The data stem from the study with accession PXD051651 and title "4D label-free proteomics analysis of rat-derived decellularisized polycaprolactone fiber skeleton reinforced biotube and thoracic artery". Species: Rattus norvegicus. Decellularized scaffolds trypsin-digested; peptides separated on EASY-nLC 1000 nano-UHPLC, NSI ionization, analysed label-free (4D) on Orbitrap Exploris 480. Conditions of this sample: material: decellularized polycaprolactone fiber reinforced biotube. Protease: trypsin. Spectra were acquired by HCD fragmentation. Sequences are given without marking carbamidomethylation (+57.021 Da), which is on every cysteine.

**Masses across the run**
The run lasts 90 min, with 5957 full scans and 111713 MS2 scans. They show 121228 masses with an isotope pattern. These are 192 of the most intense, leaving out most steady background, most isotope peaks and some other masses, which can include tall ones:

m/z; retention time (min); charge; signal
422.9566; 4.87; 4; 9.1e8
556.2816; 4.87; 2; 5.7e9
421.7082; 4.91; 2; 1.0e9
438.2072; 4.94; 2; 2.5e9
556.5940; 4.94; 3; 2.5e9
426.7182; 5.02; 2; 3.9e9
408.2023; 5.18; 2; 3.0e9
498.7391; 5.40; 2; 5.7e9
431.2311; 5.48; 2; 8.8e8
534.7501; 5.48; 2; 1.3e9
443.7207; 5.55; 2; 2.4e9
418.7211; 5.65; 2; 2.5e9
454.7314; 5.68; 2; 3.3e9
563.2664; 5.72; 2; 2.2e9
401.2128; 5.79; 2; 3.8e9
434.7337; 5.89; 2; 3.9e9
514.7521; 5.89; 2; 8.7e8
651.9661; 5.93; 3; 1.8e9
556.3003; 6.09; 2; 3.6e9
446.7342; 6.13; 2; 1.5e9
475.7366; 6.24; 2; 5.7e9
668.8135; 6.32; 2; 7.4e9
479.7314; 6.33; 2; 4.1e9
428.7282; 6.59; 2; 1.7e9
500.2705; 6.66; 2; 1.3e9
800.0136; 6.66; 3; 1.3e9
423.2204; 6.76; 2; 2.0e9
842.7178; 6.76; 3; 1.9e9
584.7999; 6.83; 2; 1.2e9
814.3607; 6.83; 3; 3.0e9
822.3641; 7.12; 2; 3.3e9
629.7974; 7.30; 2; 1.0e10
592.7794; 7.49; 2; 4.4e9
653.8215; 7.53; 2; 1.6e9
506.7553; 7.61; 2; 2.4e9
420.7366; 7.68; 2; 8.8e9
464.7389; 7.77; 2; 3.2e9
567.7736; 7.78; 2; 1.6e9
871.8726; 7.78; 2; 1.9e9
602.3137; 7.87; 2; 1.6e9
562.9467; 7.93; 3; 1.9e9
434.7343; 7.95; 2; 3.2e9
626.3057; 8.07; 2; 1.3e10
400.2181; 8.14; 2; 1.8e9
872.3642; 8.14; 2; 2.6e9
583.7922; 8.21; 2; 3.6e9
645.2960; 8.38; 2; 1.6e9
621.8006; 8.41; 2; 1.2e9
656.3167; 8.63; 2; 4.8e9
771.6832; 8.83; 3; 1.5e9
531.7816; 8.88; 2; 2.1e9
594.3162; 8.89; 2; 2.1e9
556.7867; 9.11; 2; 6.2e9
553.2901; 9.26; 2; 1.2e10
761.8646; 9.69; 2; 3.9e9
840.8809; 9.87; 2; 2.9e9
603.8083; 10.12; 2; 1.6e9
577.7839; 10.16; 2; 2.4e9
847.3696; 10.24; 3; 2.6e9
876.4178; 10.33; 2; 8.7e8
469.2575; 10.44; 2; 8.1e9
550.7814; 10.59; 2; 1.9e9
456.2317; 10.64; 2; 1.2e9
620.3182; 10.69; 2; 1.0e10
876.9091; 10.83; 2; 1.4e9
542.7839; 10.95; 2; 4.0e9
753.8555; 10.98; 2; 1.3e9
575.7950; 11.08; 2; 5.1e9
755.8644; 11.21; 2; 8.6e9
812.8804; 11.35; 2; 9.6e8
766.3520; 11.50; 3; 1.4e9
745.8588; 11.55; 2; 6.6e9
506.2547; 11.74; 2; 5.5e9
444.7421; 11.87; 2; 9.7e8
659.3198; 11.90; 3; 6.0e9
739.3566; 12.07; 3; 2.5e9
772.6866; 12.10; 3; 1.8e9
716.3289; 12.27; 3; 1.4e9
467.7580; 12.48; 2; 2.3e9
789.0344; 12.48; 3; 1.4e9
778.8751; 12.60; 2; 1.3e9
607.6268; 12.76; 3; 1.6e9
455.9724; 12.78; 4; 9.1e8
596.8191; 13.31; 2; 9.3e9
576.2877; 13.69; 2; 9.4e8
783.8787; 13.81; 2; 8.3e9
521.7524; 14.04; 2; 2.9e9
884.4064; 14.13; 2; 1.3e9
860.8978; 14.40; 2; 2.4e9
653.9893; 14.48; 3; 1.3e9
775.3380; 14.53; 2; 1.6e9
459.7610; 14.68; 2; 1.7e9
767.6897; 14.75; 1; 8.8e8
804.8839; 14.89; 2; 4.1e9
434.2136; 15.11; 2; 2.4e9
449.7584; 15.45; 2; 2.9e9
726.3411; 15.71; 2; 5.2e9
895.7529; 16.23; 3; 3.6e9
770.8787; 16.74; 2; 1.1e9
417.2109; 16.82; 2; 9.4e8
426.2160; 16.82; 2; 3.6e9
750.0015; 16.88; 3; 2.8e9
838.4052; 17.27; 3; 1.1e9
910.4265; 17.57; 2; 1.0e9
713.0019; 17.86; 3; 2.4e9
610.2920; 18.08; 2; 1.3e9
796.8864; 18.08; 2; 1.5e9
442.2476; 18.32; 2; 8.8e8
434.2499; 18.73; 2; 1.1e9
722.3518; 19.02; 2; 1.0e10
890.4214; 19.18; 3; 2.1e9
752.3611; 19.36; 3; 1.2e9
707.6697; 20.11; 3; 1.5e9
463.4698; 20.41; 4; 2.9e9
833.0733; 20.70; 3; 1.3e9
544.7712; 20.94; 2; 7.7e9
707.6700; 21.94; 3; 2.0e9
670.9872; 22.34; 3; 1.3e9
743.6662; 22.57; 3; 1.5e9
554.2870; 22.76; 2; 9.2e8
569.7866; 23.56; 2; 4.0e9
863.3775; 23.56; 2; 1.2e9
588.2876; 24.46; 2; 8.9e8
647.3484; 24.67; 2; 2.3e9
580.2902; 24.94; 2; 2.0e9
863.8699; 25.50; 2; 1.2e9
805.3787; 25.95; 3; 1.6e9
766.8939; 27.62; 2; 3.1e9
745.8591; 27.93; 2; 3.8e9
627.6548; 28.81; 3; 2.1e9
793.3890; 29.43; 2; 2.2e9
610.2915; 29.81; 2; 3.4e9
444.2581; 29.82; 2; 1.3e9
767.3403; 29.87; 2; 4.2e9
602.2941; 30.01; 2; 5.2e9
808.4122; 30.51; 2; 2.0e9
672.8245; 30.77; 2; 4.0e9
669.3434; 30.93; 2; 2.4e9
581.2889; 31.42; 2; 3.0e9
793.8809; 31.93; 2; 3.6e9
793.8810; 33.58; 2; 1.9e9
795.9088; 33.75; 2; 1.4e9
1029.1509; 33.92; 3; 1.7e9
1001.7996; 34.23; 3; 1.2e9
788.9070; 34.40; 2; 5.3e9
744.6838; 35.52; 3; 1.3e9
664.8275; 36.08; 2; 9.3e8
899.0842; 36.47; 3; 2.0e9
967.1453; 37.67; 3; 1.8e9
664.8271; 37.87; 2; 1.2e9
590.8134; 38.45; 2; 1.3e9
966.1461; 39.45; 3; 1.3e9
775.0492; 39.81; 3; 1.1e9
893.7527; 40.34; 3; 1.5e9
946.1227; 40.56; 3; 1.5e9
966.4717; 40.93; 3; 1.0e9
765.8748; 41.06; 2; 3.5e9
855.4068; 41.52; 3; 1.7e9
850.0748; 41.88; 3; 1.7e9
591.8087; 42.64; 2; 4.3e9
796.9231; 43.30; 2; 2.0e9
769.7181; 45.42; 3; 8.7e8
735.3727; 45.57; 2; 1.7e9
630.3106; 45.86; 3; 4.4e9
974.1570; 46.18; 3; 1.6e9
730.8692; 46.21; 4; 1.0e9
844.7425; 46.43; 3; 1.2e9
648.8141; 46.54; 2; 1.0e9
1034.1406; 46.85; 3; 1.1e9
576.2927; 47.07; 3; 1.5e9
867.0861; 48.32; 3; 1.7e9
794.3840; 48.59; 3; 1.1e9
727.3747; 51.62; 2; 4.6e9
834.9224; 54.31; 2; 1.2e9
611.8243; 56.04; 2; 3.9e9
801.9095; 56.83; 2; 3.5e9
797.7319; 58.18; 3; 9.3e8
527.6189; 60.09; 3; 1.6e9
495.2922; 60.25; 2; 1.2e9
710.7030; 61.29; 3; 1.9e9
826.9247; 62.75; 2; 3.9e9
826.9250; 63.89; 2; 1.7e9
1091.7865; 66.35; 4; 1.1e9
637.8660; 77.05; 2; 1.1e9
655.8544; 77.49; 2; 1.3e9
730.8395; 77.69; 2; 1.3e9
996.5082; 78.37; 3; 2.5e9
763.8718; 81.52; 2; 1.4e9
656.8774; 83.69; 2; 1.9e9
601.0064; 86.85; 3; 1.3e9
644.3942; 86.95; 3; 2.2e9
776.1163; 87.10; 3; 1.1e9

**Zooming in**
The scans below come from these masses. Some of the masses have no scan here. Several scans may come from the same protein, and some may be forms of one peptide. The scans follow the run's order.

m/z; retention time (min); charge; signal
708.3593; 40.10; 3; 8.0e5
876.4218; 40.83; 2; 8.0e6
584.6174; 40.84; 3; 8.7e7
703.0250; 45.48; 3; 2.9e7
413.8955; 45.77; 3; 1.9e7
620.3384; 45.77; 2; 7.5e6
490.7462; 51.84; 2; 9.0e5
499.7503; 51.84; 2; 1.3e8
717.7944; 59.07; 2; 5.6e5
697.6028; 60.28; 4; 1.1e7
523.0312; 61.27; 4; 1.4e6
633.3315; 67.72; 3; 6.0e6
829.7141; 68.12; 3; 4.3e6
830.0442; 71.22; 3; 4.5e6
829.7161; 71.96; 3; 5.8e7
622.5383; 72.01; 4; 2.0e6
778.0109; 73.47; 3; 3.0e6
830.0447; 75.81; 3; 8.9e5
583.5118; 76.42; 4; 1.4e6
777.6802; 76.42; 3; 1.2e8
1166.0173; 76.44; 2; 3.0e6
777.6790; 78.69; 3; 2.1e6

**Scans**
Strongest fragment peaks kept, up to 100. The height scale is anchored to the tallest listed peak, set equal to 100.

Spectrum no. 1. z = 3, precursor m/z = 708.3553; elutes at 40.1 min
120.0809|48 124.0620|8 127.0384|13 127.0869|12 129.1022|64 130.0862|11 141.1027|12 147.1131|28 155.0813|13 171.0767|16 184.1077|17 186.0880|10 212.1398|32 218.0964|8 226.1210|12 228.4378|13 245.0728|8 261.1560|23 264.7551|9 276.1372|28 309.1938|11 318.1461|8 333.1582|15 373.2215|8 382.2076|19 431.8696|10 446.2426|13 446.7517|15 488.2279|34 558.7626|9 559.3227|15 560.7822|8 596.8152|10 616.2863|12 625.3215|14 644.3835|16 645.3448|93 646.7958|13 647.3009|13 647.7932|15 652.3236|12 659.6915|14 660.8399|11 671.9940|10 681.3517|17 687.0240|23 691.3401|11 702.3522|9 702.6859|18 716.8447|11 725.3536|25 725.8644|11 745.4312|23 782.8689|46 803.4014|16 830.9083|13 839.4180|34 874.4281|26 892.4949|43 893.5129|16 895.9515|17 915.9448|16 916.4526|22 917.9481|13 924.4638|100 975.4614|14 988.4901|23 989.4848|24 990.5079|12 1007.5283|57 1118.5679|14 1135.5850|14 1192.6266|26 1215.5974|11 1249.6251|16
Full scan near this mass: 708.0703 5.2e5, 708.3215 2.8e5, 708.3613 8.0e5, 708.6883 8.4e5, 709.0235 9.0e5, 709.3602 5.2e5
What each peak is:
  147.1131 y1 +K
  261.1560 y2 +N
  644.3835 y5 +NRI
  745.4312 y6 +T
  373.2215 y6++
  892.4949 y7 +F
  446.7517 y7++
  1007.5283 y8 +D
  1135.5850 y9 +Q
  1249.6251 y10 +N
  625.3215 y10++
  660.8399 y11++ +A
  725.3536 y12++ +E
  782.8689 y13++ +D
  839.4180 y14++ +I
  895.9515 y15++ +L
  924.4638 y16++ +G
  276.1372 b2 +M(+15.99)K
  333.1582 b3 +G
  446.2426 b4 +L
  559.3227 b5 +I
  803.4014 b7 +DE
  874.4281 b8 +A
  988.4901 b9 +N
  558.7626 b10++ +Q
  616.2863 b11++ +D
  129.1022 y1-H2O
  130.0862 y1-NH3
  990.5079 y8-NH3
  1118.5679 y9-NH3
  652.3236 y11-NH3++
  716.8447 y12-NH3++
  830.9083 y14-NH3++
  915.9448 y16-NH3++
  212.1398 b2-CH4SO
  687.0240 precursor-CH4SO+++
  702.3522 precursor-H2O+++
  702.6859 precursor-NH3+++
  186.0880 internal AN
  120.0809 imm(F)
  916.4526 y16-NH3++ isotope
  989.4848 b9 isotope
Candidate sequences:
1) M(+15.99)KGLIDEANQDFTNRINK | high
From: Fibrinogen alpha chain (Fga, P06399)

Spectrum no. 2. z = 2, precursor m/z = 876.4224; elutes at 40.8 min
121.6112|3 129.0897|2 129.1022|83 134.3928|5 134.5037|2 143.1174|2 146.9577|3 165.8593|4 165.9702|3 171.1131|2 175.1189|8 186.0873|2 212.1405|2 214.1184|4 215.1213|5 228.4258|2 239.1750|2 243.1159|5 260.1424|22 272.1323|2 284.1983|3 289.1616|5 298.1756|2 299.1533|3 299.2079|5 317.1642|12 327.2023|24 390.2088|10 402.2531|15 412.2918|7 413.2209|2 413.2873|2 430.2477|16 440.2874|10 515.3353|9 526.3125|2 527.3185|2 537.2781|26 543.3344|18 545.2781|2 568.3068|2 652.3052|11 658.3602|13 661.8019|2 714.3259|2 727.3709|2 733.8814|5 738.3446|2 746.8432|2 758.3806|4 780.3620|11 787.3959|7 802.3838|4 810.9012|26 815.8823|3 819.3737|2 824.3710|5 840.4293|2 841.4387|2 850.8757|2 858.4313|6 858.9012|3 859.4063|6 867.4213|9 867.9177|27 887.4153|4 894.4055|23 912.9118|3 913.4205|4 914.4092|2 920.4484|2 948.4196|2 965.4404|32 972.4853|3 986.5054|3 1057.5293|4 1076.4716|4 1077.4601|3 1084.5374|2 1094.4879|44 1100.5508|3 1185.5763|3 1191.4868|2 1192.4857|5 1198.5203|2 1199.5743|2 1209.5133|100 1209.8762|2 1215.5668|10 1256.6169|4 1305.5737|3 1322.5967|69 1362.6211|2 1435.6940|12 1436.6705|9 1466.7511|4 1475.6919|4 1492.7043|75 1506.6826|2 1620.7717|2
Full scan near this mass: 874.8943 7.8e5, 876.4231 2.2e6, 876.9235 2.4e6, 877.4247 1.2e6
What each peak is:
  175.1189 y1 +R
  289.1616 y2 +N
  390.2088 y3 +T
  537.2781 y4 +F
  652.3052 y5 +D
  780.3620 y6 +Q
  894.4055 y7 +N
  965.4404 y8 +A
  1094.4879 y9 +E
  1209.5133 y10 +D
  1322.5967 y11 +I
  661.8019 y11++
  1435.6940 y12 +L
  1492.7043 y13 +G
  810.9012 y14++ +K
  260.1424 b2 +MK
  317.1642 b3 +G
  430.2477 b4 +L
  543.3344 b5 +I
  658.3602 b6 +D
  787.3959 b7 +E
  858.4313 b8 +A
  972.4853 b9 +N
  1215.5668 b11 +QD
  272.1323 y2-NH3
  948.4196 y8-NH3
  1076.4716 y9-H2O
  1077.4601 y9-NH3
  1192.4857 y10-NH3
  1305.5737 y11-NH3
  738.3446 y13-NH3++
  802.3838 y14-NH3++
  243.1159 b2-NH3
  299.1533 b3-H2O
  413.2209 b4-NH3
  840.4293 b8-H2O
  402.2531 a4
  515.3353 a5
  867.4213 precursor-H2O++
  867.9177 precursor-NH3++
  143.1174 internal GL-CO
  171.1131 internal GL
  186.0873 internal AN
  284.1983 internal GLI
  299.2079 internal KGL
  412.2918 internal KGLI
Candidate sequences:
1) MKGLIDEANQDFTNR | high
From: Fibrinogen alpha chain (Fga, P06399)

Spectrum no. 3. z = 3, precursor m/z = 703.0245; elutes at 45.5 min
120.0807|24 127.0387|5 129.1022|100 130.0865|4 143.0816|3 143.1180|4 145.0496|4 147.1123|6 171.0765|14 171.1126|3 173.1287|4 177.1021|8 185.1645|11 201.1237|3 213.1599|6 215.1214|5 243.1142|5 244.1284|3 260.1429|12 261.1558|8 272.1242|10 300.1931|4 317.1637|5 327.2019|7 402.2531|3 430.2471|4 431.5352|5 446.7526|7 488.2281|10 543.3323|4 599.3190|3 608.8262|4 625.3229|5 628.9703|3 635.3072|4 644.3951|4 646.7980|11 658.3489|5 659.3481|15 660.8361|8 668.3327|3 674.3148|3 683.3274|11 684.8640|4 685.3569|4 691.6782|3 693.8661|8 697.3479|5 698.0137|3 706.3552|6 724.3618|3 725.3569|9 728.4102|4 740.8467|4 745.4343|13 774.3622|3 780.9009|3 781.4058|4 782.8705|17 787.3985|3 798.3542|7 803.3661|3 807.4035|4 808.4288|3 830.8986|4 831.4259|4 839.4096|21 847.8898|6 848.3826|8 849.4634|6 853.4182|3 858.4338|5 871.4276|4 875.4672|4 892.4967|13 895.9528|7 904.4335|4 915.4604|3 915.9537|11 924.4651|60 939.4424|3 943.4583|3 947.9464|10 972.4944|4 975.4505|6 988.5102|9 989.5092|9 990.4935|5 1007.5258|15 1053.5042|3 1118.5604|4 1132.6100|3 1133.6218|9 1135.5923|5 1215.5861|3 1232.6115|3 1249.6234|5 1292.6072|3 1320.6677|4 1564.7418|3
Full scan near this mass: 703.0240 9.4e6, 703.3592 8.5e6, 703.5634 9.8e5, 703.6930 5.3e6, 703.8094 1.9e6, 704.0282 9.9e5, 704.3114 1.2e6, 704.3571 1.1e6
Relative to scan 1, this peptide measures about 15.99 Da lighter. Recurring here: that scan's y10, y10++, y11++, y12++, y13++, y14++, y15++ and y16++. Moved by the same mass: scan 1's b2 to 260.1429, b3 to 317.1637, b4 to 430.2471, b5 to 543.3323, b7 to 787.3985.
What each peak is:
  147.1123 y1 +K
  261.1558 y2 +N
  745.4343 y6
  892.4967 y7 +F
  446.7526 y7++
  1007.5258 y8 +D
  1135.5923 y9 +Q
  1249.6234 y10 +N
  625.3229 y10++
  1320.6677 y11 +A
  660.8361 y11++
  725.3569 y12++ +E
  1564.7418 y13 +D
  782.8705 y13++
  839.4096 y14++ +I
  895.9528 y15++ +L
  924.4651 y16++ +G
  988.5102 y17++ +K
  659.3481 y17+++
  260.1429 b2 +MK
  317.1637 b3 +G
  430.2471 b4 +L
  543.3323 b5 +I
  658.3489 b6 +D
  787.3985 b7 +E
  858.4338 b8 +A
  972.4944 b9 +N
  1215.5861 b11 +QD
  129.1022 y1-H2O
  130.0865 y1-NH3
  244.1284 y2-NH3
  728.4102 y6-NH3
  875.4672 y7-NH3
  989.5092 y8-H2O
  990.4935 y8-NH3
  1118.5604 y9-NH3
  1232.6115 y10-NH3
  774.3622 y13-NH3++
  830.8986 y14-NH3++
  915.9537 y16-NH3++
  243.1142 b2-NH3
  915.4604 b16-NH3++
  402.2531 a4
  697.3479 precursor-NH3+++
  143.1180 internal GL-CO
  171.1126 internal GL
  120.0807 imm(F)
Candidate sequences:
1) MKGLIDEANQDFTNRINK | high
From: Fibrinogen alpha chain (Fga, P06399)

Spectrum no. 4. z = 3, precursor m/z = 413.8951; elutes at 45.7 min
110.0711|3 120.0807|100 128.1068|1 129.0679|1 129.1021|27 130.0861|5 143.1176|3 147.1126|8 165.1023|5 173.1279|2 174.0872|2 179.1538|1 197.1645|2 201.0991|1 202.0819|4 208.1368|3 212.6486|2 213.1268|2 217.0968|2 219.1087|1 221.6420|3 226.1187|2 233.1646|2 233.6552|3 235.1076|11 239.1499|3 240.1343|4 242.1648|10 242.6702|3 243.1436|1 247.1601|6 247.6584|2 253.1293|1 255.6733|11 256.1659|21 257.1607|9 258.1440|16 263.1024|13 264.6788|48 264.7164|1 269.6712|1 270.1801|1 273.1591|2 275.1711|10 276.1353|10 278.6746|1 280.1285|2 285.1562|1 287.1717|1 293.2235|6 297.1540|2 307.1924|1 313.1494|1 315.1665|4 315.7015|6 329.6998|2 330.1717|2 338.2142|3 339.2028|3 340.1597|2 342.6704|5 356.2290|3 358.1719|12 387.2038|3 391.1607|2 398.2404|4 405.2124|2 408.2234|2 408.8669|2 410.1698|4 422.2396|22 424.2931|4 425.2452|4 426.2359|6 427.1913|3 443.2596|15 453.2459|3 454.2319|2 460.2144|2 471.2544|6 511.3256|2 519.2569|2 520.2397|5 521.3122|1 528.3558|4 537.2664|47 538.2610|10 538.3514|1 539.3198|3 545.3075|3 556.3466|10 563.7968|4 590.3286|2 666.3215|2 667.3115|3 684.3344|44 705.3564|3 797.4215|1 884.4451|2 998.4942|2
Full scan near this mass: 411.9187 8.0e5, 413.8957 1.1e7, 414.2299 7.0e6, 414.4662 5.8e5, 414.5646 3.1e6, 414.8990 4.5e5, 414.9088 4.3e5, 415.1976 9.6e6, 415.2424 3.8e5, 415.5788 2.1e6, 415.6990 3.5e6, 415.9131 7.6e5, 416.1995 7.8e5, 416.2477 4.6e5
What each peak is:
  147.1126 y1 +K
  275.1711 y2 +Q
  422.2396 y3 +F
  537.2664 y4 +D
  684.3344 y5 +F
  342.6704 y5++
  797.4215 y6 +L
  884.4451 y7 +S
  998.4942 y8 +N
  563.7968 y9++ +K
  356.2290 b3 +LKN
  443.2596 b4 +S
  556.3466 b5 +L
  278.6746 b5++
  129.1021 y1-H2O
  130.0861 y1-NH3
  257.1607 y2-H2O
  258.1440 y2-NH3
  405.2124 y3-NH3
  519.2569 y4-H2O
  520.2397 y4-NH3
  666.3215 y5-H2O
  667.3115 y5-NH3
  338.2142 b3-H2O
  339.2028 b3-NH3
  426.2359 b4-NH3
  213.1268 b4-H2O++
  539.3198 b5-NH3
  269.6712 b5-H2O++
  408.2234 precursor-NH3+++
  174.0872 internal NS-CO
  202.0819 internal NS
  235.1076 internal FD-CO
  243.1436 internal KN
  263.1024 internal FD
  276.1353 internal FQ
  297.1540 internal NSL-H2O
  315.1665 internal NSL
  391.1607 internal DFQ
  410.1698 internal FDF
  120.0807 imm(F)
Candidate sequences:
1) LKNSLFDFQK | high
From: Fibrinogen alpha chain (Fga, P06399)

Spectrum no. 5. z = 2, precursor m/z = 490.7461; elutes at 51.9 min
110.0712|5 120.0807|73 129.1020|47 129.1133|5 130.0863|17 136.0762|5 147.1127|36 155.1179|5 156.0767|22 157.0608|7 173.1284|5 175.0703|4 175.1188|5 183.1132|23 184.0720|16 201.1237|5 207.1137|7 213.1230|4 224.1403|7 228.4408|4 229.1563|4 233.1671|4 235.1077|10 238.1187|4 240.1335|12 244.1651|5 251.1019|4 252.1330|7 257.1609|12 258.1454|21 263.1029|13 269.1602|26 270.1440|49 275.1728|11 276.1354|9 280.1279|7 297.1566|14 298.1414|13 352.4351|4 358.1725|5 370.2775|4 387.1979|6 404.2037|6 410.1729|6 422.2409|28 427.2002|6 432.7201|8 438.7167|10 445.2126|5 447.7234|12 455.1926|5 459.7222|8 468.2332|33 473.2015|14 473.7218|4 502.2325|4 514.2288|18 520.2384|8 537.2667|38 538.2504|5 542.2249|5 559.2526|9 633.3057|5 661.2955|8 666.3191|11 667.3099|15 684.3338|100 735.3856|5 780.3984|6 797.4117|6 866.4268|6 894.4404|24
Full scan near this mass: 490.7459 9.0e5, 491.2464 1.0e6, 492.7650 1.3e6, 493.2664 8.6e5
Against scan 4, the neutral mass is about 259.19 Da lighter. Recurring here: that scan's y1, y2, y3, y4, y5 and y6. Moved by the same mass: that scan's b4 to 184.0720 (b2 here), b5 to 297.1566 (b3 here).
What each peak is:
  147.1127 y1 +K
  275.1728 y2 +Q
  422.2409 y3 +F
  537.2667 y4 +D
  684.3338 y5 +F
  797.4117 y6 +L
  184.0720 b2 +NS(-18.01)
  297.1566 b3 +L
  559.2526 b5 +FD
  129.1020 y1-H2O
  130.0863 y1-NH3
  257.1609 y2-H2O
  258.1454 y2-NH3
  520.2384 y4-NH3
  666.3191 y5-H2O
  667.3099 y5-NH3
  780.3984 y6-NH3
  280.1279 b3-NH3
  427.2002 b4-NH3
  542.2249 b5-NH3
  156.0767 a2
  269.1602 a3
  155.1179 internal S(-18.01)L-CO
  183.1132 internal S(-18.01)L
  235.1077 internal FD-CO
  263.1029 internal FD
  276.1354 internal FQ
  410.1729 internal FDF
  120.0807 imm(F)
Candidate sequences:
1) NS(-18.01)LFDFQK | fairly high
From: Fibrinogen alpha chain (Fga, P06399)

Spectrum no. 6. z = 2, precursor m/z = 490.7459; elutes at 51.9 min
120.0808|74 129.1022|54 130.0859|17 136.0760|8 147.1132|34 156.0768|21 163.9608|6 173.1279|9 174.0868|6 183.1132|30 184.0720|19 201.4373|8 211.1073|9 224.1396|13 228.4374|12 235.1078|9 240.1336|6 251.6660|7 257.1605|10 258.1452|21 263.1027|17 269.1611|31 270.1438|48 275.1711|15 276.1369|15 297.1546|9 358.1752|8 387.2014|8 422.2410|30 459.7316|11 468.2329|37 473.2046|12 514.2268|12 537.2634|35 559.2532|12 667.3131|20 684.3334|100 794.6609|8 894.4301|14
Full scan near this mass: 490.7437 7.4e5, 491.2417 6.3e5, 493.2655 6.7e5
Same precursor as scan 5 and at about the same time. The peaks in common include scan 5's b2, b3, b5, y1, y2, y3, y4 and y5.
What each peak is:
  147.1132 y1 +K
  275.1711 y2 +Q
  422.2410 y3 +F
  537.2634 y4 +D
  684.3334 y5 +F
  184.0720 b2 +NS(-18.01)
  297.1546 b3 +L
  559.2532 b5 +FD
  129.1022 y1-H2O
  130.0859 y1-NH3
  257.1605 y2-H2O
  258.1452 y2-NH3
  667.3131 y5-NH3
  156.0768 a2
  269.1611 a3
  183.1132 internal S(-18.01)L
  235.1078 internal FD-CO
  263.1027 internal FD
  276.1369 internal FQ
  120.0808 imm(F)
Candidate sequences:
1) NS(-18.01)LFDFQK | fairly high
From: Fibrinogen alpha chain (Fga, P06399)

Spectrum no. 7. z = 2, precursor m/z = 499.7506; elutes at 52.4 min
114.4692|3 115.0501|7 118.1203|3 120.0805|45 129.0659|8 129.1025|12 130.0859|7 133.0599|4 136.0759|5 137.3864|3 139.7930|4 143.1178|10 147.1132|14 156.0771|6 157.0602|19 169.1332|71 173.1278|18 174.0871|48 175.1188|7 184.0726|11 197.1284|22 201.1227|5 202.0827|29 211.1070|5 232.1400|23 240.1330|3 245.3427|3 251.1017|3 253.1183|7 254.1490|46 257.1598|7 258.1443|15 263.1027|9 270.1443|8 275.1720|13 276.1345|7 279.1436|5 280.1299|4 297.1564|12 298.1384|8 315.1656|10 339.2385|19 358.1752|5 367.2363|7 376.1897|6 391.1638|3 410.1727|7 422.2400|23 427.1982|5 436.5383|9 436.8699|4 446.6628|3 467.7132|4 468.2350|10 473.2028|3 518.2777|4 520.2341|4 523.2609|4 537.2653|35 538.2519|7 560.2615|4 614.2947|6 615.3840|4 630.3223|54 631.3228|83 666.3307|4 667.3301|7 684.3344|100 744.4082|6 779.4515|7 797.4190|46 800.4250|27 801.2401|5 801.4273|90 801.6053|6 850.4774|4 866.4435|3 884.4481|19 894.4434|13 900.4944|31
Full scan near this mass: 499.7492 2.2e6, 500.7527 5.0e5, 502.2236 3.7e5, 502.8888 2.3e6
Against scan 5, the neutral mass is about 18.01 Da heavier. The peaks in common include scan 5's y1, y2, y3, y4, y5 and y6. Moved by the same mass: that scan's b2 to 202.0827, b3 to 315.1656.
What each peak is:
  147.1132 y1 +K
  275.1720 y2 +Q
  422.2400 y3 +F
  537.2653 y4 +D
  684.3344 y5 +F
  797.4190 y6 +L
  884.4481 y7 +S
  202.0827 b2 +NS
  315.1656 b3 +L
  129.1025 y1-H2O
  130.0859 y1-NH3
  257.1598 y2-H2O
  258.1443 y2-NH3
  520.2341 y4-NH3
  666.3307 y5-H2O
  866.4435 y7-H2O
  184.0726 b2-H2O
  297.1564 b3-H2O
  298.1384 b3-NH3
  174.0871 a2
  376.1897 internal LFD
  391.1638 internal DFQ
  410.1727 internal FDF
  120.0805 imm(F)
Candidate sequences:
1) NSLFDFQK | high
From: Fibrinogen alpha chain (Fga, P06399)

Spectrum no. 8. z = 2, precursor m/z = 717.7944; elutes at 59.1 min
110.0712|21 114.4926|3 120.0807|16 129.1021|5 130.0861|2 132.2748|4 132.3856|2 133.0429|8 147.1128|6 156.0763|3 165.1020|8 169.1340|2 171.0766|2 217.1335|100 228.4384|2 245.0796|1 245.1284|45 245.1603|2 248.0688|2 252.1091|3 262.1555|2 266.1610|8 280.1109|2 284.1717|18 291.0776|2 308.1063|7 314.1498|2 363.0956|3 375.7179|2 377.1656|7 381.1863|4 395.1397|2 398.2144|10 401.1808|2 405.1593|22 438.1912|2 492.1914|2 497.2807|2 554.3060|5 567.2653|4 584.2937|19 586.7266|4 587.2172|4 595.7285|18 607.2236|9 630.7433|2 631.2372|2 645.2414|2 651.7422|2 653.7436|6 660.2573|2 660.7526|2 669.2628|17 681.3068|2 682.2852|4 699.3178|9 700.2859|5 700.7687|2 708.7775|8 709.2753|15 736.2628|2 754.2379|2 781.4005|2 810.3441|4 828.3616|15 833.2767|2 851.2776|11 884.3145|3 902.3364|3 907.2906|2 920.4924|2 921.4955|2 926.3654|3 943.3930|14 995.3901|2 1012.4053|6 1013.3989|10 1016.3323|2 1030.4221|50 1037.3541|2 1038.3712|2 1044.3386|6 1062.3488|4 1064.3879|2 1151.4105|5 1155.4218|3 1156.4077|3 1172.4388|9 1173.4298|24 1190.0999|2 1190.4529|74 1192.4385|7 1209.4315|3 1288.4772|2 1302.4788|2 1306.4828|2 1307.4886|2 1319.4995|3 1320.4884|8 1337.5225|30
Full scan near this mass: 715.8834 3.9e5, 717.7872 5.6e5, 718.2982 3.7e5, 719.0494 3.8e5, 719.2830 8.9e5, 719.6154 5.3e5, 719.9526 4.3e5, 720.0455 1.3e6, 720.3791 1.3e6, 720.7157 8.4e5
What each peak is:
  147.1128 y1 +K
  284.1717 y2 +H
  398.2144 y3 +N
  584.2937 y4 +W
  699.3178 y5 +D
  828.3616 y6 +E
  943.3930 y7 +D
  1030.4221 y8 +S
  1190.4529 y9 +C
  595.7285 y9++
  1337.5225 y10 +F
  669.2628 y10++
  245.1284 b2 +PF
  405.1593 b3 +C
  492.1914 b4 +S
  607.2236 b5 +D
  736.2628 b6 +E
  1151.4105 b9 +DWN
  1288.4772 b10 +H
  129.1021 y1-H2O
  130.0861 y1-NH3
  266.1610 y2-H2O
  381.1863 y3-NH3
  567.2653 y4-NH3
  681.3068 y5-H2O
  926.3654 y7-NH3
  1012.4053 y8-H2O
  1013.3989 y8-NH3
  1172.4388 y9-H2O
  1173.4298 y9-NH3
  586.7266 y9-H2O++
  587.2172 y9-NH3++
  1319.4995 y10-H2O
  1320.4884 y10-NH3
  660.2573 y10-H2O++
  660.7526 y10-NH3++
  833.2767 b7-H2O
  217.1335 a2
  377.1656 a3
  709.2753 precursor-NH3++
  248.0688 internal CS
  252.1091 internal NH
  280.1109 internal FC-CO
  308.1063 internal FC
  363.0956 internal CSD
  395.1397 internal FCS
  438.1912 internal WNH
  110.0712 imm(H)
  120.0807 imm(F)
  133.0429 imm(C(cam))
Candidate sequences:
1) PFCSDEDWNHK | fairly high
From: Fibrinogen alpha chain (Fga, P06399)

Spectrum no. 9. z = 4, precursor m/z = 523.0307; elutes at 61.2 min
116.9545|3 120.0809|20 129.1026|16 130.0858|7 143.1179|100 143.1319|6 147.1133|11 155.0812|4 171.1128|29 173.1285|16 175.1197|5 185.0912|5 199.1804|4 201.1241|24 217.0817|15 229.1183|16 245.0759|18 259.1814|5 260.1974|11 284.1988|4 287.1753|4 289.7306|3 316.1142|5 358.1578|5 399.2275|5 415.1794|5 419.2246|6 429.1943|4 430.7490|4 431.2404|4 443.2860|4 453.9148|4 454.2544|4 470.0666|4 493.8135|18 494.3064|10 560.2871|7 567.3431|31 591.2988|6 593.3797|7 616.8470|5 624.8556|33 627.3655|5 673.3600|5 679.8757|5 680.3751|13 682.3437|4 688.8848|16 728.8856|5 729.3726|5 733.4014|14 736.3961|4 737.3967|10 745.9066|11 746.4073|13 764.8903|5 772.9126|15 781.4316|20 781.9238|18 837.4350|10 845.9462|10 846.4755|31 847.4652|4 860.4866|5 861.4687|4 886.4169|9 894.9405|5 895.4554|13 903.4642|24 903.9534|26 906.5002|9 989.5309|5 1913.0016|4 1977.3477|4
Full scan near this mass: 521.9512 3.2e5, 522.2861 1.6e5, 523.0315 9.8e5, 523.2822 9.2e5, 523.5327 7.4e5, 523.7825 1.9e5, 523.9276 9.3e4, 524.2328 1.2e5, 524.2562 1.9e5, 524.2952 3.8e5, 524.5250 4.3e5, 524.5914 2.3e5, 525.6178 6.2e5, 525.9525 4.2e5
What each peak is:
  147.1133 y1 +K
  260.1974 y2 +L
  443.2860 y7++
  493.8135 y8++ +T
  567.3431 y9++ +F
  624.8556 y10++ +D
  688.8848 y11++ +Q
  745.9066 y12++ +N
  781.4316 y13++ +A
  845.9462 y14++ +E
  903.4642 y15++ +D
  171.1128 b2 +GL
  284.1988 b3 +I
  399.2275 b4 +D
  129.1026 y1-H2O
  130.0858 y1-NH3
  679.8757 y11-H2O++
  680.3751 y11-NH3++
  737.3967 y12-NH3++
  772.9126 y13-NH3++
  837.4350 y14-NH3++
  894.9405 y15-NH3++
  143.1179 a2
  201.1241 internal ID-CO
  217.0817 internal DE-CO
  229.1183 internal ID
  245.0759 internal DE
  316.1142 internal DEA
  120.0809 imm(F)
  746.4073 y12++ isotope
Candidate sequences:
1) GLIDEANQDFTNRINKLK | high
From: Fibrinogen alpha chain (Fga, P06399)

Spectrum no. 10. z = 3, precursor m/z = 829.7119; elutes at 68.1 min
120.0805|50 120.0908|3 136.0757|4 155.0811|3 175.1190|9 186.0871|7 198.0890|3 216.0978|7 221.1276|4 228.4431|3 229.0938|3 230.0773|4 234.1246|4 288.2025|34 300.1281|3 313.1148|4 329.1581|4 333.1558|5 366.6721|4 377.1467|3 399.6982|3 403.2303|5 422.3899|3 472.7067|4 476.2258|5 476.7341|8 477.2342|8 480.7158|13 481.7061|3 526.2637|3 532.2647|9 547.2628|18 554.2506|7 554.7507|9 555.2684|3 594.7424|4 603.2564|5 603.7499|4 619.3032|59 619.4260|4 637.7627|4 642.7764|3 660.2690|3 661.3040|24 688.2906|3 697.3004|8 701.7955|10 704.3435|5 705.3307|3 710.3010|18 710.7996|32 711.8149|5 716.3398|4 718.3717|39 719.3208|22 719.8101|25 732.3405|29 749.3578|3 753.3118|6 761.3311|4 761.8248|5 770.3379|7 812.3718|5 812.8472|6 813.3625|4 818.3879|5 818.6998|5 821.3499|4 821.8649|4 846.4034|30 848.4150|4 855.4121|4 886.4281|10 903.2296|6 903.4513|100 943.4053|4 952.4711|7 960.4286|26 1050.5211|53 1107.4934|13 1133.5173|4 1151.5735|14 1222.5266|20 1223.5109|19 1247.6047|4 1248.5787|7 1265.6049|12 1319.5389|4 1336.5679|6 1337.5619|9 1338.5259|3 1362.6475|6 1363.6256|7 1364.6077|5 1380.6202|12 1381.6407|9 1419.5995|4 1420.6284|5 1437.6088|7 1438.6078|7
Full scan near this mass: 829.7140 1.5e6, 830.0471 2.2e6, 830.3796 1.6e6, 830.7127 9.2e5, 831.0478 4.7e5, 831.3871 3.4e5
What each peak is:
  175.1190 y1 +R
  288.2025 y2 +L
  403.2303 y3 +D
  532.2647 y4 +E
  619.3032 y5 +S
  718.3717 y6 +V
  903.4513 y8 +GQ
  1050.5211 y9 +F
  1151.5735 y10 +T
  1265.6049 y11 +N
  1380.6202 y12 +D
  329.1581 b3 +RGD
  476.2258 b4 +F
  547.2628 b5 +A
  661.3040 b6 +N
  732.3405 b7 +A
  366.6721 b7++
  960.4286 b9 +NN
  480.7158 b9++
  1107.4934 b10 +F
  554.2506 b10++
  1222.5266 b11 +D
  1336.5679 b12 +N
  1437.6088 b13 +T
  719.3208 b13++
  821.3499 b15++ +FG
  886.4281 y8-NH3
  1247.6047 y11-H2O
  1248.5787 y11-NH3
  1362.6475 y12-H2O
  1363.6256 y12-NH3
  812.3718 y14-H2O++
  943.4053 b9-NH3
  603.2564 b11-NH3++
  1319.5389 b12-NH3
  660.2690 b12-NH3++
  1419.5995 b13-H2O
  710.3010 b13-H2O++
  710.7996 b13-NH3++
  812.8472 b15-NH3++
  704.3435 a7
  186.0871 internal AN
  198.0890 internal NT-H2O
  216.0978 internal NT
  229.0938 internal NN
  230.0773 internal DN
  300.1281 internal NAN
  333.1558 internal FAN
  377.1467 internal NFD
  120.0805 imm(F)
  554.7507 b10++ isotope
  1438.6078 b13 isotope
Candidate sequences:
1) RGDFANANNFDNTFGQVSEDLR | high
From: Fibrinogen alpha chain (Fga, P06399)

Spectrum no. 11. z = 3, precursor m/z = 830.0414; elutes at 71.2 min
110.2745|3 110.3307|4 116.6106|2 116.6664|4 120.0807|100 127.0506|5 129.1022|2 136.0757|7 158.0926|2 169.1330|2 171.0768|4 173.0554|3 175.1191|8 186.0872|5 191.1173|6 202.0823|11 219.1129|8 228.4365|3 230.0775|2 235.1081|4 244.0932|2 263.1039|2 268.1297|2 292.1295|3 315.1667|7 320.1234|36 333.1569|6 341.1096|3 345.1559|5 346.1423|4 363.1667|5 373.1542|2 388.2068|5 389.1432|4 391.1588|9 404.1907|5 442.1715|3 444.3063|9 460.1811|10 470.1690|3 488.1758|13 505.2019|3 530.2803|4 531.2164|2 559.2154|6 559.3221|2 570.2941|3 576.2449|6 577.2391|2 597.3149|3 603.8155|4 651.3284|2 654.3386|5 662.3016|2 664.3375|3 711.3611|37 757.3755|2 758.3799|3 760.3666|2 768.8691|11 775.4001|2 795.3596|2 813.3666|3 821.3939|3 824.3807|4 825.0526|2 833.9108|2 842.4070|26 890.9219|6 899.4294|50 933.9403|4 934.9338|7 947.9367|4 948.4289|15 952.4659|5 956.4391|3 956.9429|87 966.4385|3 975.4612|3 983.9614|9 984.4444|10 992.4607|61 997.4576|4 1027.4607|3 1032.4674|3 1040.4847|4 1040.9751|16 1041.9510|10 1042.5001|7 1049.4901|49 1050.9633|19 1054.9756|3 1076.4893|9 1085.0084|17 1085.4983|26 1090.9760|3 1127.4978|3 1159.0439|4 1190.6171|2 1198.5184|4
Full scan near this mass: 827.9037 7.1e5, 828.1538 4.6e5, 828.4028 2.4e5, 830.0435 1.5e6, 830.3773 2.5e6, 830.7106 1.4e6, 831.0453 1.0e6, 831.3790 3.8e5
What each peak is:
  175.1191 y1 +R
  444.3063 y3 +LR
  775.4001 y6 +SED
  388.2068 y6++
  530.2803 y9++ +GQV
  603.8155 y10++ +F
  654.3386 y11++ +T
  711.3611 y12++ +N
  768.8691 y13++ +D
  842.4070 y14++ +F
  899.4294 y15++ +N
  956.9429 y16++ +N(+0.98)
  992.4607 y17++ +A
  1049.4901 y18++ +N
  1085.0084 y19++ +A
  173.0554 b2 +GD
  320.1234 b3 +F
  391.1588 b4 +A
  505.2019 b5 +N
  576.2449 b6 +A
  158.0926 y1-NH3
  758.3799 y6-NH3
  760.3666 y13-NH3++
  890.9219 y15-NH3++
  947.9367 y16-H2O++
  948.4289 y16-NH3++
  1040.4847 y18-H2O++
  1040.9751 y18-NH3++
  1076.4893 y19-NH3++
  373.1542 b4-H2O
  488.1758 b5-NH3
  559.2154 b6-NH3
  292.1295 a3
  363.1667 a4
  186.0872 internal AN
  191.1173 internal FA-CO
  202.0823 internal N(+0.98)N-CO
  219.1129 internal FA
  230.0775 internal N(+0.98)N
  235.1081 internal DF-CO
  263.1039 internal DF
  315.1667 internal QVS
  333.1569 internal FAN
  404.1907 internal FANA
  120.0807 imm(F)
Candidate sequences:
1) GDFANAN(+0.98)NFDNTFGQVSEDLRR | fairly high
From: Fibrinogen alpha chain (Fga, P06399)

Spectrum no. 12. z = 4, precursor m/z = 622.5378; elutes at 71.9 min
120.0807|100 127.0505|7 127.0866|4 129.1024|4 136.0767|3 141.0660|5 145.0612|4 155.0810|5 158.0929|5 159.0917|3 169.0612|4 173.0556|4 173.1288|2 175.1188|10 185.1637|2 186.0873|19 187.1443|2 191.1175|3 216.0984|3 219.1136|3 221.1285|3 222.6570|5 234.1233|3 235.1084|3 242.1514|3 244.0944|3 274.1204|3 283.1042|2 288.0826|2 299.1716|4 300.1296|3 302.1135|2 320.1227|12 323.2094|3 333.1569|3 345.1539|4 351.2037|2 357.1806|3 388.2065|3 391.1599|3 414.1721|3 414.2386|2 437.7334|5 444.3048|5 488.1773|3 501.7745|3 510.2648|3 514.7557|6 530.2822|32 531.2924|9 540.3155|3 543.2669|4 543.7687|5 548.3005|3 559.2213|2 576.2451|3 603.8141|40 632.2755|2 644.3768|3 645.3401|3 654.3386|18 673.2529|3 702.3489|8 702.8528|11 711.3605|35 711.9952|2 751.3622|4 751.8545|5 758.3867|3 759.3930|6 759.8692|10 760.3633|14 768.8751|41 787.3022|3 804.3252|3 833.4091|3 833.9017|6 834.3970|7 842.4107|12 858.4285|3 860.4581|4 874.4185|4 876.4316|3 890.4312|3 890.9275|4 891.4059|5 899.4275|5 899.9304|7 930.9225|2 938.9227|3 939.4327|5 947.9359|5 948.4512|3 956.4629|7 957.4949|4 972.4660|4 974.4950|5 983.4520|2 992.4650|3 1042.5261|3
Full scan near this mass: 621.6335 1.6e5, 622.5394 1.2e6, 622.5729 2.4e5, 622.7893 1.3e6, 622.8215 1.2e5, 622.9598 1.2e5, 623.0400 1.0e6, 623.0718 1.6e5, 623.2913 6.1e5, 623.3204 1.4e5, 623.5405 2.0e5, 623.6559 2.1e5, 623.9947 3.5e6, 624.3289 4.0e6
Compared with scan 11, the neutral mass is about 0.98 Da lighter. Recurring here: scan 11's y6++, y9++, y10++, y11++, y12++, y13++, y14++ and y15++. Moved by the same mass, divided by the ion's charge: scan 11's y16++ to 956.4629.
What each peak is:
  175.1188 y1 +R
  444.3048 y3 +LR
  222.6570 y3++
  388.2065 y6++ +SED
  437.7334 y7++ +V
  501.7745 y8++ +Q
  530.2822 y9++ +G
  603.8141 y10++ +F
  654.3386 y11++ +T
  711.3605 y12++ +N
  768.8751 y13++ +D
  842.4107 y14++ +F
  899.4275 y15++ +N
  956.4629 y16++ +N
  173.0556 b2 +GD
  320.1227 b3 +F
  391.1599 b4 +A
  576.2451 b6 +NA
  804.3252 b8 +NN
  158.0929 y1-NH3
  758.3867 y6-NH3
  1042.5261 y9-NH3
  645.3401 y11-H2O++
  702.3489 y12-H2O++
  702.8528 y12-NH3++
  759.8692 y13-H2O++
  760.3633 y13-NH3++
  833.4091 y14-H2O++
  833.9017 y14-NH3++
  890.4312 y15-H2O++
  890.9275 y15-NH3++
  947.9359 y16-NH3++
  983.4520 y17-NH3++
  302.1135 b3-H2O
  488.1773 b5-NH3
  559.2213 b6-NH3
  673.2529 b7-NH3
  787.3022 b8-NH3
  145.0612 a2
  186.0873 internal AN
  191.1175 internal FA-CO
  216.0984 internal NT
  219.1136 internal FA
  300.1296 internal NAN
  333.1569 internal FAN
  414.1721 internal NANN
  120.0807 imm(F)
  834.3970 y14-NH3++ isotope
  899.9304 y15++ isotope
Candidate sequences:
1) GDFANANNFDNTFGQVSEDLRR | high
From: Fibrinogen alpha chain (Fga, P06399)

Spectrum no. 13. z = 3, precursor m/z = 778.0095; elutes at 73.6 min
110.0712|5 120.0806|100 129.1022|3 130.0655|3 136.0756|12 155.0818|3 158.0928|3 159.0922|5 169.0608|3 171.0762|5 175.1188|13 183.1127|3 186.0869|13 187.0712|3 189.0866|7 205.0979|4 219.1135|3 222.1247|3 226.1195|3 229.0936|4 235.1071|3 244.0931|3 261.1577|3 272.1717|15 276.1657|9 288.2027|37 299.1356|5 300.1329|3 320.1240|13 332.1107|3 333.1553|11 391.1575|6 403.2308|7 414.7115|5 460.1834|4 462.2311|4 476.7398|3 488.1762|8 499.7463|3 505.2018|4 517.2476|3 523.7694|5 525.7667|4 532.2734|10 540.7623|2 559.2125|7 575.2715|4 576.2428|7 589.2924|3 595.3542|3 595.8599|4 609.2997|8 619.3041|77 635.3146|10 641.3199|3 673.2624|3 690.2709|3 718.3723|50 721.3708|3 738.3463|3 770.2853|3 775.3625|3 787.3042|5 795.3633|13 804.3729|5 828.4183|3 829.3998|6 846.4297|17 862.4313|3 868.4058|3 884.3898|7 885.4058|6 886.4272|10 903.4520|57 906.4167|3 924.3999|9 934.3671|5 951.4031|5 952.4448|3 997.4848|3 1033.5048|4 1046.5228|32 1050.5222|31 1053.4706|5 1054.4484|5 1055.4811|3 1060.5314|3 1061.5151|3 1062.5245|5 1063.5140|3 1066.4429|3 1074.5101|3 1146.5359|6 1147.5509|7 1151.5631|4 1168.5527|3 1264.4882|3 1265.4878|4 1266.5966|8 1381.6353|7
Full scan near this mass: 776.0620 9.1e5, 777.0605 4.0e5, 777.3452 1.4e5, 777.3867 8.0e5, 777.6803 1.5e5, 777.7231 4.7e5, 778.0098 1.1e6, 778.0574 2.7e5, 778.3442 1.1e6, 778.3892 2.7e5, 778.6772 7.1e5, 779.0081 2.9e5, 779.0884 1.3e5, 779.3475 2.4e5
Against scan 11, this peptide measures about 156.10 Da lighter. Recurring here: that scan's b3, b4, b5, b6 and y1. Moved by the same mass, divided by the ion's charge: that scan's y3 to 288.2027 (y2 here), y6 to 619.3041 (y5 here), y10++ to 525.7667 (y9++ here).
What each peak is:
  175.1188 y1 +R
  288.2027 y2 +L
  403.2308 y3 +D
  532.2734 y4 +E
  619.3041 y5 +S
  718.3723 y6 +V
  846.4297 y7 +Q
  903.4520 y8 +G
  1050.5222 y9 +F
  525.7667 y9++
  1151.5631 y10 +T
  1266.5966 y11 +N(+0.98)
  1381.6353 y12 +D
  320.1240 b3 +GDF
  391.1575 b4 +A
  505.2018 b5 +N
  576.2428 b6 +A
  951.4031 b9 +NNF
  158.0928 y1-NH3
  828.4183 y7-H2O
  829.3998 y7-NH3
  414.7115 y7-H2O++
  886.4272 y8-NH3
  1033.5048 y9-NH3
  517.2476 y9-NH3++
  488.1762 b5-NH3
  559.2125 b6-NH3
  673.2624 b7-NH3
  787.3042 b8-NH3
  934.3671 b9-NH3
  1264.4882 b12-H2O
  1265.4878 b12-NH3
  186.0869 internal AN
  205.0979 internal FG
  219.1135 internal FA
  229.0936 internal NN
  300.1329 internal NAN
  332.1107 internal DN(+0.98)T
  333.1553 internal FAN
  120.0806 imm(F)
Candidate sequences:
1) GDFANANNFDN(+0.98)TFGQVSEDLR | high
From: Fibrinogen alpha chain (Fga, P06399)

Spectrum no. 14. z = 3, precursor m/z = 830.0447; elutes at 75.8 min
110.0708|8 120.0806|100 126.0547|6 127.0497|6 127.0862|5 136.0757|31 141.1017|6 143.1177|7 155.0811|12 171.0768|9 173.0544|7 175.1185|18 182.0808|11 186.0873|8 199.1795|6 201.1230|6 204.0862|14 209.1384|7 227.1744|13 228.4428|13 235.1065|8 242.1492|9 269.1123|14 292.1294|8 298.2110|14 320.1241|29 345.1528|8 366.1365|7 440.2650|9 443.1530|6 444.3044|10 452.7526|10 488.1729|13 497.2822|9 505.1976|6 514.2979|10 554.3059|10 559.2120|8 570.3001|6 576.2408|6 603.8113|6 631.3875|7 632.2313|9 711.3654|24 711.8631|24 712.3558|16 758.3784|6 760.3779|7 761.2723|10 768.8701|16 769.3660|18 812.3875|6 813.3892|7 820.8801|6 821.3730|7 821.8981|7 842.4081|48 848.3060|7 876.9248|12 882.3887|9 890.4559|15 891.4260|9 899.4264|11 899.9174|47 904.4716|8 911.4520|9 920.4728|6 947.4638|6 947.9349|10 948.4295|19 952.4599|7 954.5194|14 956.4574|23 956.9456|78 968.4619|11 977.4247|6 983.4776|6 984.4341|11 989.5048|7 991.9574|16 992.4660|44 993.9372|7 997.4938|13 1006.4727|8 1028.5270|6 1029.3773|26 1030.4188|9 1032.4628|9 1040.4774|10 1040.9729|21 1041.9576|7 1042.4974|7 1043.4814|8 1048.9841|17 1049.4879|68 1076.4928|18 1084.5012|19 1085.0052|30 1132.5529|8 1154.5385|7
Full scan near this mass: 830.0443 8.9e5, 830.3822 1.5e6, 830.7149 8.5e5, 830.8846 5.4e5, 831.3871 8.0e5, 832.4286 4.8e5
The same precursor as scan 11, but 5 min later. A modification may sit on another residue here, which would move the fragments between the two sites. Shared peaks include scan 11's y10++, y12++, y13++, y14++, y16++, y17++, y18++ and y19++.
What each peak is:
  175.1185 y1 +R
  444.3044 y3 +LR
  603.8113 y10++
  711.3654 y12++ +NT
  768.8701 y13++ +D
  842.4081 y14++ +F
  899.9174 y15++ +N(+0.98)
  956.9456 y16++ +N
  992.4660 y17++ +A
  1049.4879 y18++ +N
  1085.0052 y19++ +A
  173.0544 b2 +GD
  320.1241 b3 +F
  505.1976 b5 +AN
  576.2408 b6 +A
  758.3784 y6-NH3
  947.9349 y16-H2O++
  948.4295 y16-NH3++
  1040.4774 y18-H2O++
  1040.9729 y18-NH3++
  1076.4928 y19-NH3++
  488.1729 b5-NH3
  559.2120 b6-NH3
  292.1294 a3
  186.0873 internal AN
  120.0806 imm(F)
  711.8631 y12++ isotope
  769.3660 y13++ isotope
Candidate sequences:
1) GDFANANN(+0.98)FDNTFGQVSEDLRR | medium
2) GDFANAN(+0.98)NFDNTFGQVSEDLRR | very low
The doubt is over which residue is modified.
From: Fibrinogen alpha chain (Fga, P06399)

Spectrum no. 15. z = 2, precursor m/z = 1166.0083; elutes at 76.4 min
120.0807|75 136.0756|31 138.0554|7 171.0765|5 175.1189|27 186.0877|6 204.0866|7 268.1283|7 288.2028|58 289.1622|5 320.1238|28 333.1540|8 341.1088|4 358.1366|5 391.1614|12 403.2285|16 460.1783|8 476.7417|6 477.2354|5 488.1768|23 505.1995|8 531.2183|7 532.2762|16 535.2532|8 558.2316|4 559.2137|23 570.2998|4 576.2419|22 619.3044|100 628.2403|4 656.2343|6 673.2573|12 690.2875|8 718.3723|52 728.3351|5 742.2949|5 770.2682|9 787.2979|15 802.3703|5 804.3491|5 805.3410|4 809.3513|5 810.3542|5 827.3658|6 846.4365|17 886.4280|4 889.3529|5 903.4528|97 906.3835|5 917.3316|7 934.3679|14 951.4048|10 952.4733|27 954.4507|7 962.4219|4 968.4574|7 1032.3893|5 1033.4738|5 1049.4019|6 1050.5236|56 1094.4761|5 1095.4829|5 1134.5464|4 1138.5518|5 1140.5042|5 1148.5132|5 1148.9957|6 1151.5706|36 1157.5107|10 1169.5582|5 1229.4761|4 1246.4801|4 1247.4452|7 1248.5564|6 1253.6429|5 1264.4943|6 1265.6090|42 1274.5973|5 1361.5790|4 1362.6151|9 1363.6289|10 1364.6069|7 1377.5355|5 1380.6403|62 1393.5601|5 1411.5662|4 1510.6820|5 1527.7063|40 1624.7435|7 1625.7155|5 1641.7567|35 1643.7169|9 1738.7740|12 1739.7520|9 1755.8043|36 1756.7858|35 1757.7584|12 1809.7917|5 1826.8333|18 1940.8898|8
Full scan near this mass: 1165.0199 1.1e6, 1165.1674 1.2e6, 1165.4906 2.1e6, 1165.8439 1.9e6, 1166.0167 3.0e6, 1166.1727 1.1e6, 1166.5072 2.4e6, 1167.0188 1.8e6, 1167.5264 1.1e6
Against scan 13, the neutral mass is about 1.00 Da lighter. Shared peaks include that scan's y3, y4, y5, y6, y7, y8, y9 and y10. Shifted by that mass: scan 13's y11 to 1265.6090, y12 to 1380.6403.
What each peak is:
  175.1189 y1 +R
  288.2028 y2 +L
  403.2285 y3 +D
  532.2762 y4 +E
  619.3044 y5 +S
  718.3723 y6 +V
  846.4365 y7 +Q
  903.4528 y8 +G
  1050.5236 y9 +F
  1151.5706 y10 +T
  1265.6090 y11 +N
  1380.6403 y12 +D
  1527.7063 y13 +F
  1641.7567 y14 +N
  1755.8043 y15 +N
  1826.8333 y16 +A
  1940.8898 y17 +N
  320.1238 b3 +GDF
  391.1614 b4 +A
  505.1995 b5 +N
  576.2419 b6 +A
  690.2875 b7 +N
  951.4048 b9 +NF
  886.4280 y8-NH3
  1134.5464 y10-NH3
  1362.6151 y12-H2O
  1363.6289 y12-NH3
  1510.6820 y13-NH3
  1624.7435 y14-NH3
  1738.7740 y15-NH3
  1809.7917 y16-NH3
  962.4219 y17-NH3++
  488.1768 b5-NH3
  558.2316 b6-H2O
  559.2137 b6-NH3
  673.2573 b7-NH3
  787.2979 b8-NH3
  934.3679 b9-NH3
  1049.4019 b10-NH3
  1264.4943 b12-NH3
  1411.5662 b13-NH3
  1157.5107 precursor-NH3++
  186.0877 internal AN
  333.1540 internal FAN
  120.0807 imm(F)
Candidate sequences:
1) GDFANANNFDNTFGQVSEDLR | fairly high
From: Fibrinogen alpha chain (Fga, P06399)

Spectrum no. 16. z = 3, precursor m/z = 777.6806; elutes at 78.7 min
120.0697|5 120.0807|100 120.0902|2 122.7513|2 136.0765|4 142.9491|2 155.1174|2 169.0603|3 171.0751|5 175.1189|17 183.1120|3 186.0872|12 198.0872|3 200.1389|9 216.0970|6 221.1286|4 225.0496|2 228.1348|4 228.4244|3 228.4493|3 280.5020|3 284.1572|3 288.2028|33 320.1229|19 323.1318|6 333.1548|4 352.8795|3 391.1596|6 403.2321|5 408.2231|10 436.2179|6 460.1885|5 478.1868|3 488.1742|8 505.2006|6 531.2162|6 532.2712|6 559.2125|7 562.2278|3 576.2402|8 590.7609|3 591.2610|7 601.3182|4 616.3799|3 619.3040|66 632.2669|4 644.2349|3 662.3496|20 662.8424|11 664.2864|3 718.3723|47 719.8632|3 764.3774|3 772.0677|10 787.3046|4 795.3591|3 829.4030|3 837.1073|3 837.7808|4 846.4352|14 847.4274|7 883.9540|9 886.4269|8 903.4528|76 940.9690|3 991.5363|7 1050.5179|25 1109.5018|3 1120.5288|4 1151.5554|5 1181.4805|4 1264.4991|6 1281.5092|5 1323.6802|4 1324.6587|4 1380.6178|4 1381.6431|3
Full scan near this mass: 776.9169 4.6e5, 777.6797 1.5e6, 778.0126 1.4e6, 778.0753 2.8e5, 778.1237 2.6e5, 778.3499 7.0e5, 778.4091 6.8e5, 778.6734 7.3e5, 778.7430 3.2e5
The same neutral mass as scan 15, at another charge, but 2 min later. Recurring here: that scan's y3, y4, y5, y6, y7, y8, y9 and y10.
What each peak is:
  175.1189 y1 +R
  288.2028 y2 +L
  403.2321 y3 +D
  532.2712 y4 +E
  619.3040 y5 +S
  718.3723 y6 +V
  846.4352 y7 +Q
  903.4528 y8 +G
  1050.5179 y9 +F
  1151.5554 y10 +T
  320.1229 b3 +GDF
  391.1596 b4 +A
  505.2006 b5 +N
  576.2402 b6 +A
  1281.5092 b12
  829.4030 y7-NH3
  886.4269 y8-NH3
  488.1742 b5-NH3
  559.2125 b6-NH3
  787.3046 b8-NH3
  186.0872 internal AN
  198.0872 internal NT-H2O
  200.1389 internal QV-CO
  216.0970 internal NT
  228.1348 internal QV
  333.1548 internal FAN
  120.0807 imm(F)
Candidate sequences:
1) GDFANANNFDNTFGQVSEDLR | high
From: Fibrinogen alpha chain (Fga, P06399)

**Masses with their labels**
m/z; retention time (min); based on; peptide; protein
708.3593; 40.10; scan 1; M(+15.99)KGLIDEANQDFTNRINK; Fga
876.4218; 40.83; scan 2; MKGLIDEANQDFTNR; Fga
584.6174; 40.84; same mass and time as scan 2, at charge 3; MKGLIDEANQDFTNR; Fga
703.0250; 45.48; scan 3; MKGLIDEANQDFTNRINK; Fga
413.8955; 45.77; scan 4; LKNSLFDFQK; Fga
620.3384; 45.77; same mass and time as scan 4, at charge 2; LKNSLFDFQK; Fga
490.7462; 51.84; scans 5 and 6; NS(-18.01)LFDFQK; Fga
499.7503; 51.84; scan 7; NSLFDFQK; Fga
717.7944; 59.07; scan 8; PFCSDEDWNHK; Fga
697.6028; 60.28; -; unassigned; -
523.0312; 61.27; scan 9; GLIDEANQDFTNRINKLK; Fga
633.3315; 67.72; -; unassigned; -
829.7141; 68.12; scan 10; RGDFANANNFDNTFGQVSEDLR; Fga
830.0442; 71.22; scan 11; GDFANAN(+0.98)NFDNTFGQVSEDLRR; Fga
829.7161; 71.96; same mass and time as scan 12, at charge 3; GDFANANNFDNTFGQVSEDLRR; Fga
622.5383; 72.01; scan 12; GDFANANNFDNTFGQVSEDLRR; Fga
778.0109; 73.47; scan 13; GDFANANNFDN(+0.98)TFGQVSEDLR; Fga
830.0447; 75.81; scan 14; GDFANANN(+0.98)FDNTFGQVSEDLRR (site uncertain); Fga
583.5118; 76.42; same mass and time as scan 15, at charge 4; GDFANANNFDNTFGQVSEDLR; Fga
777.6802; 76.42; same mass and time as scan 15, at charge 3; GDFANANNFDNTFGQVSEDLR; Fga
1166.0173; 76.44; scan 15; GDFANANNFDNTFGQVSEDLR; Fga
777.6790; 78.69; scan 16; GDFANANNFDNTFGQVSEDLR; Fga

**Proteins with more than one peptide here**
- Scans 1, 2, 3, 4, 5, 6, 7, 8, 9, 10, 11, 12, 13, 14, 15 and 16: 9 peptides of Fibrinogen alpha chain (Fga, P06399). These scans cover residues 54-64, 71-98 and 115-137 of its 782 residues.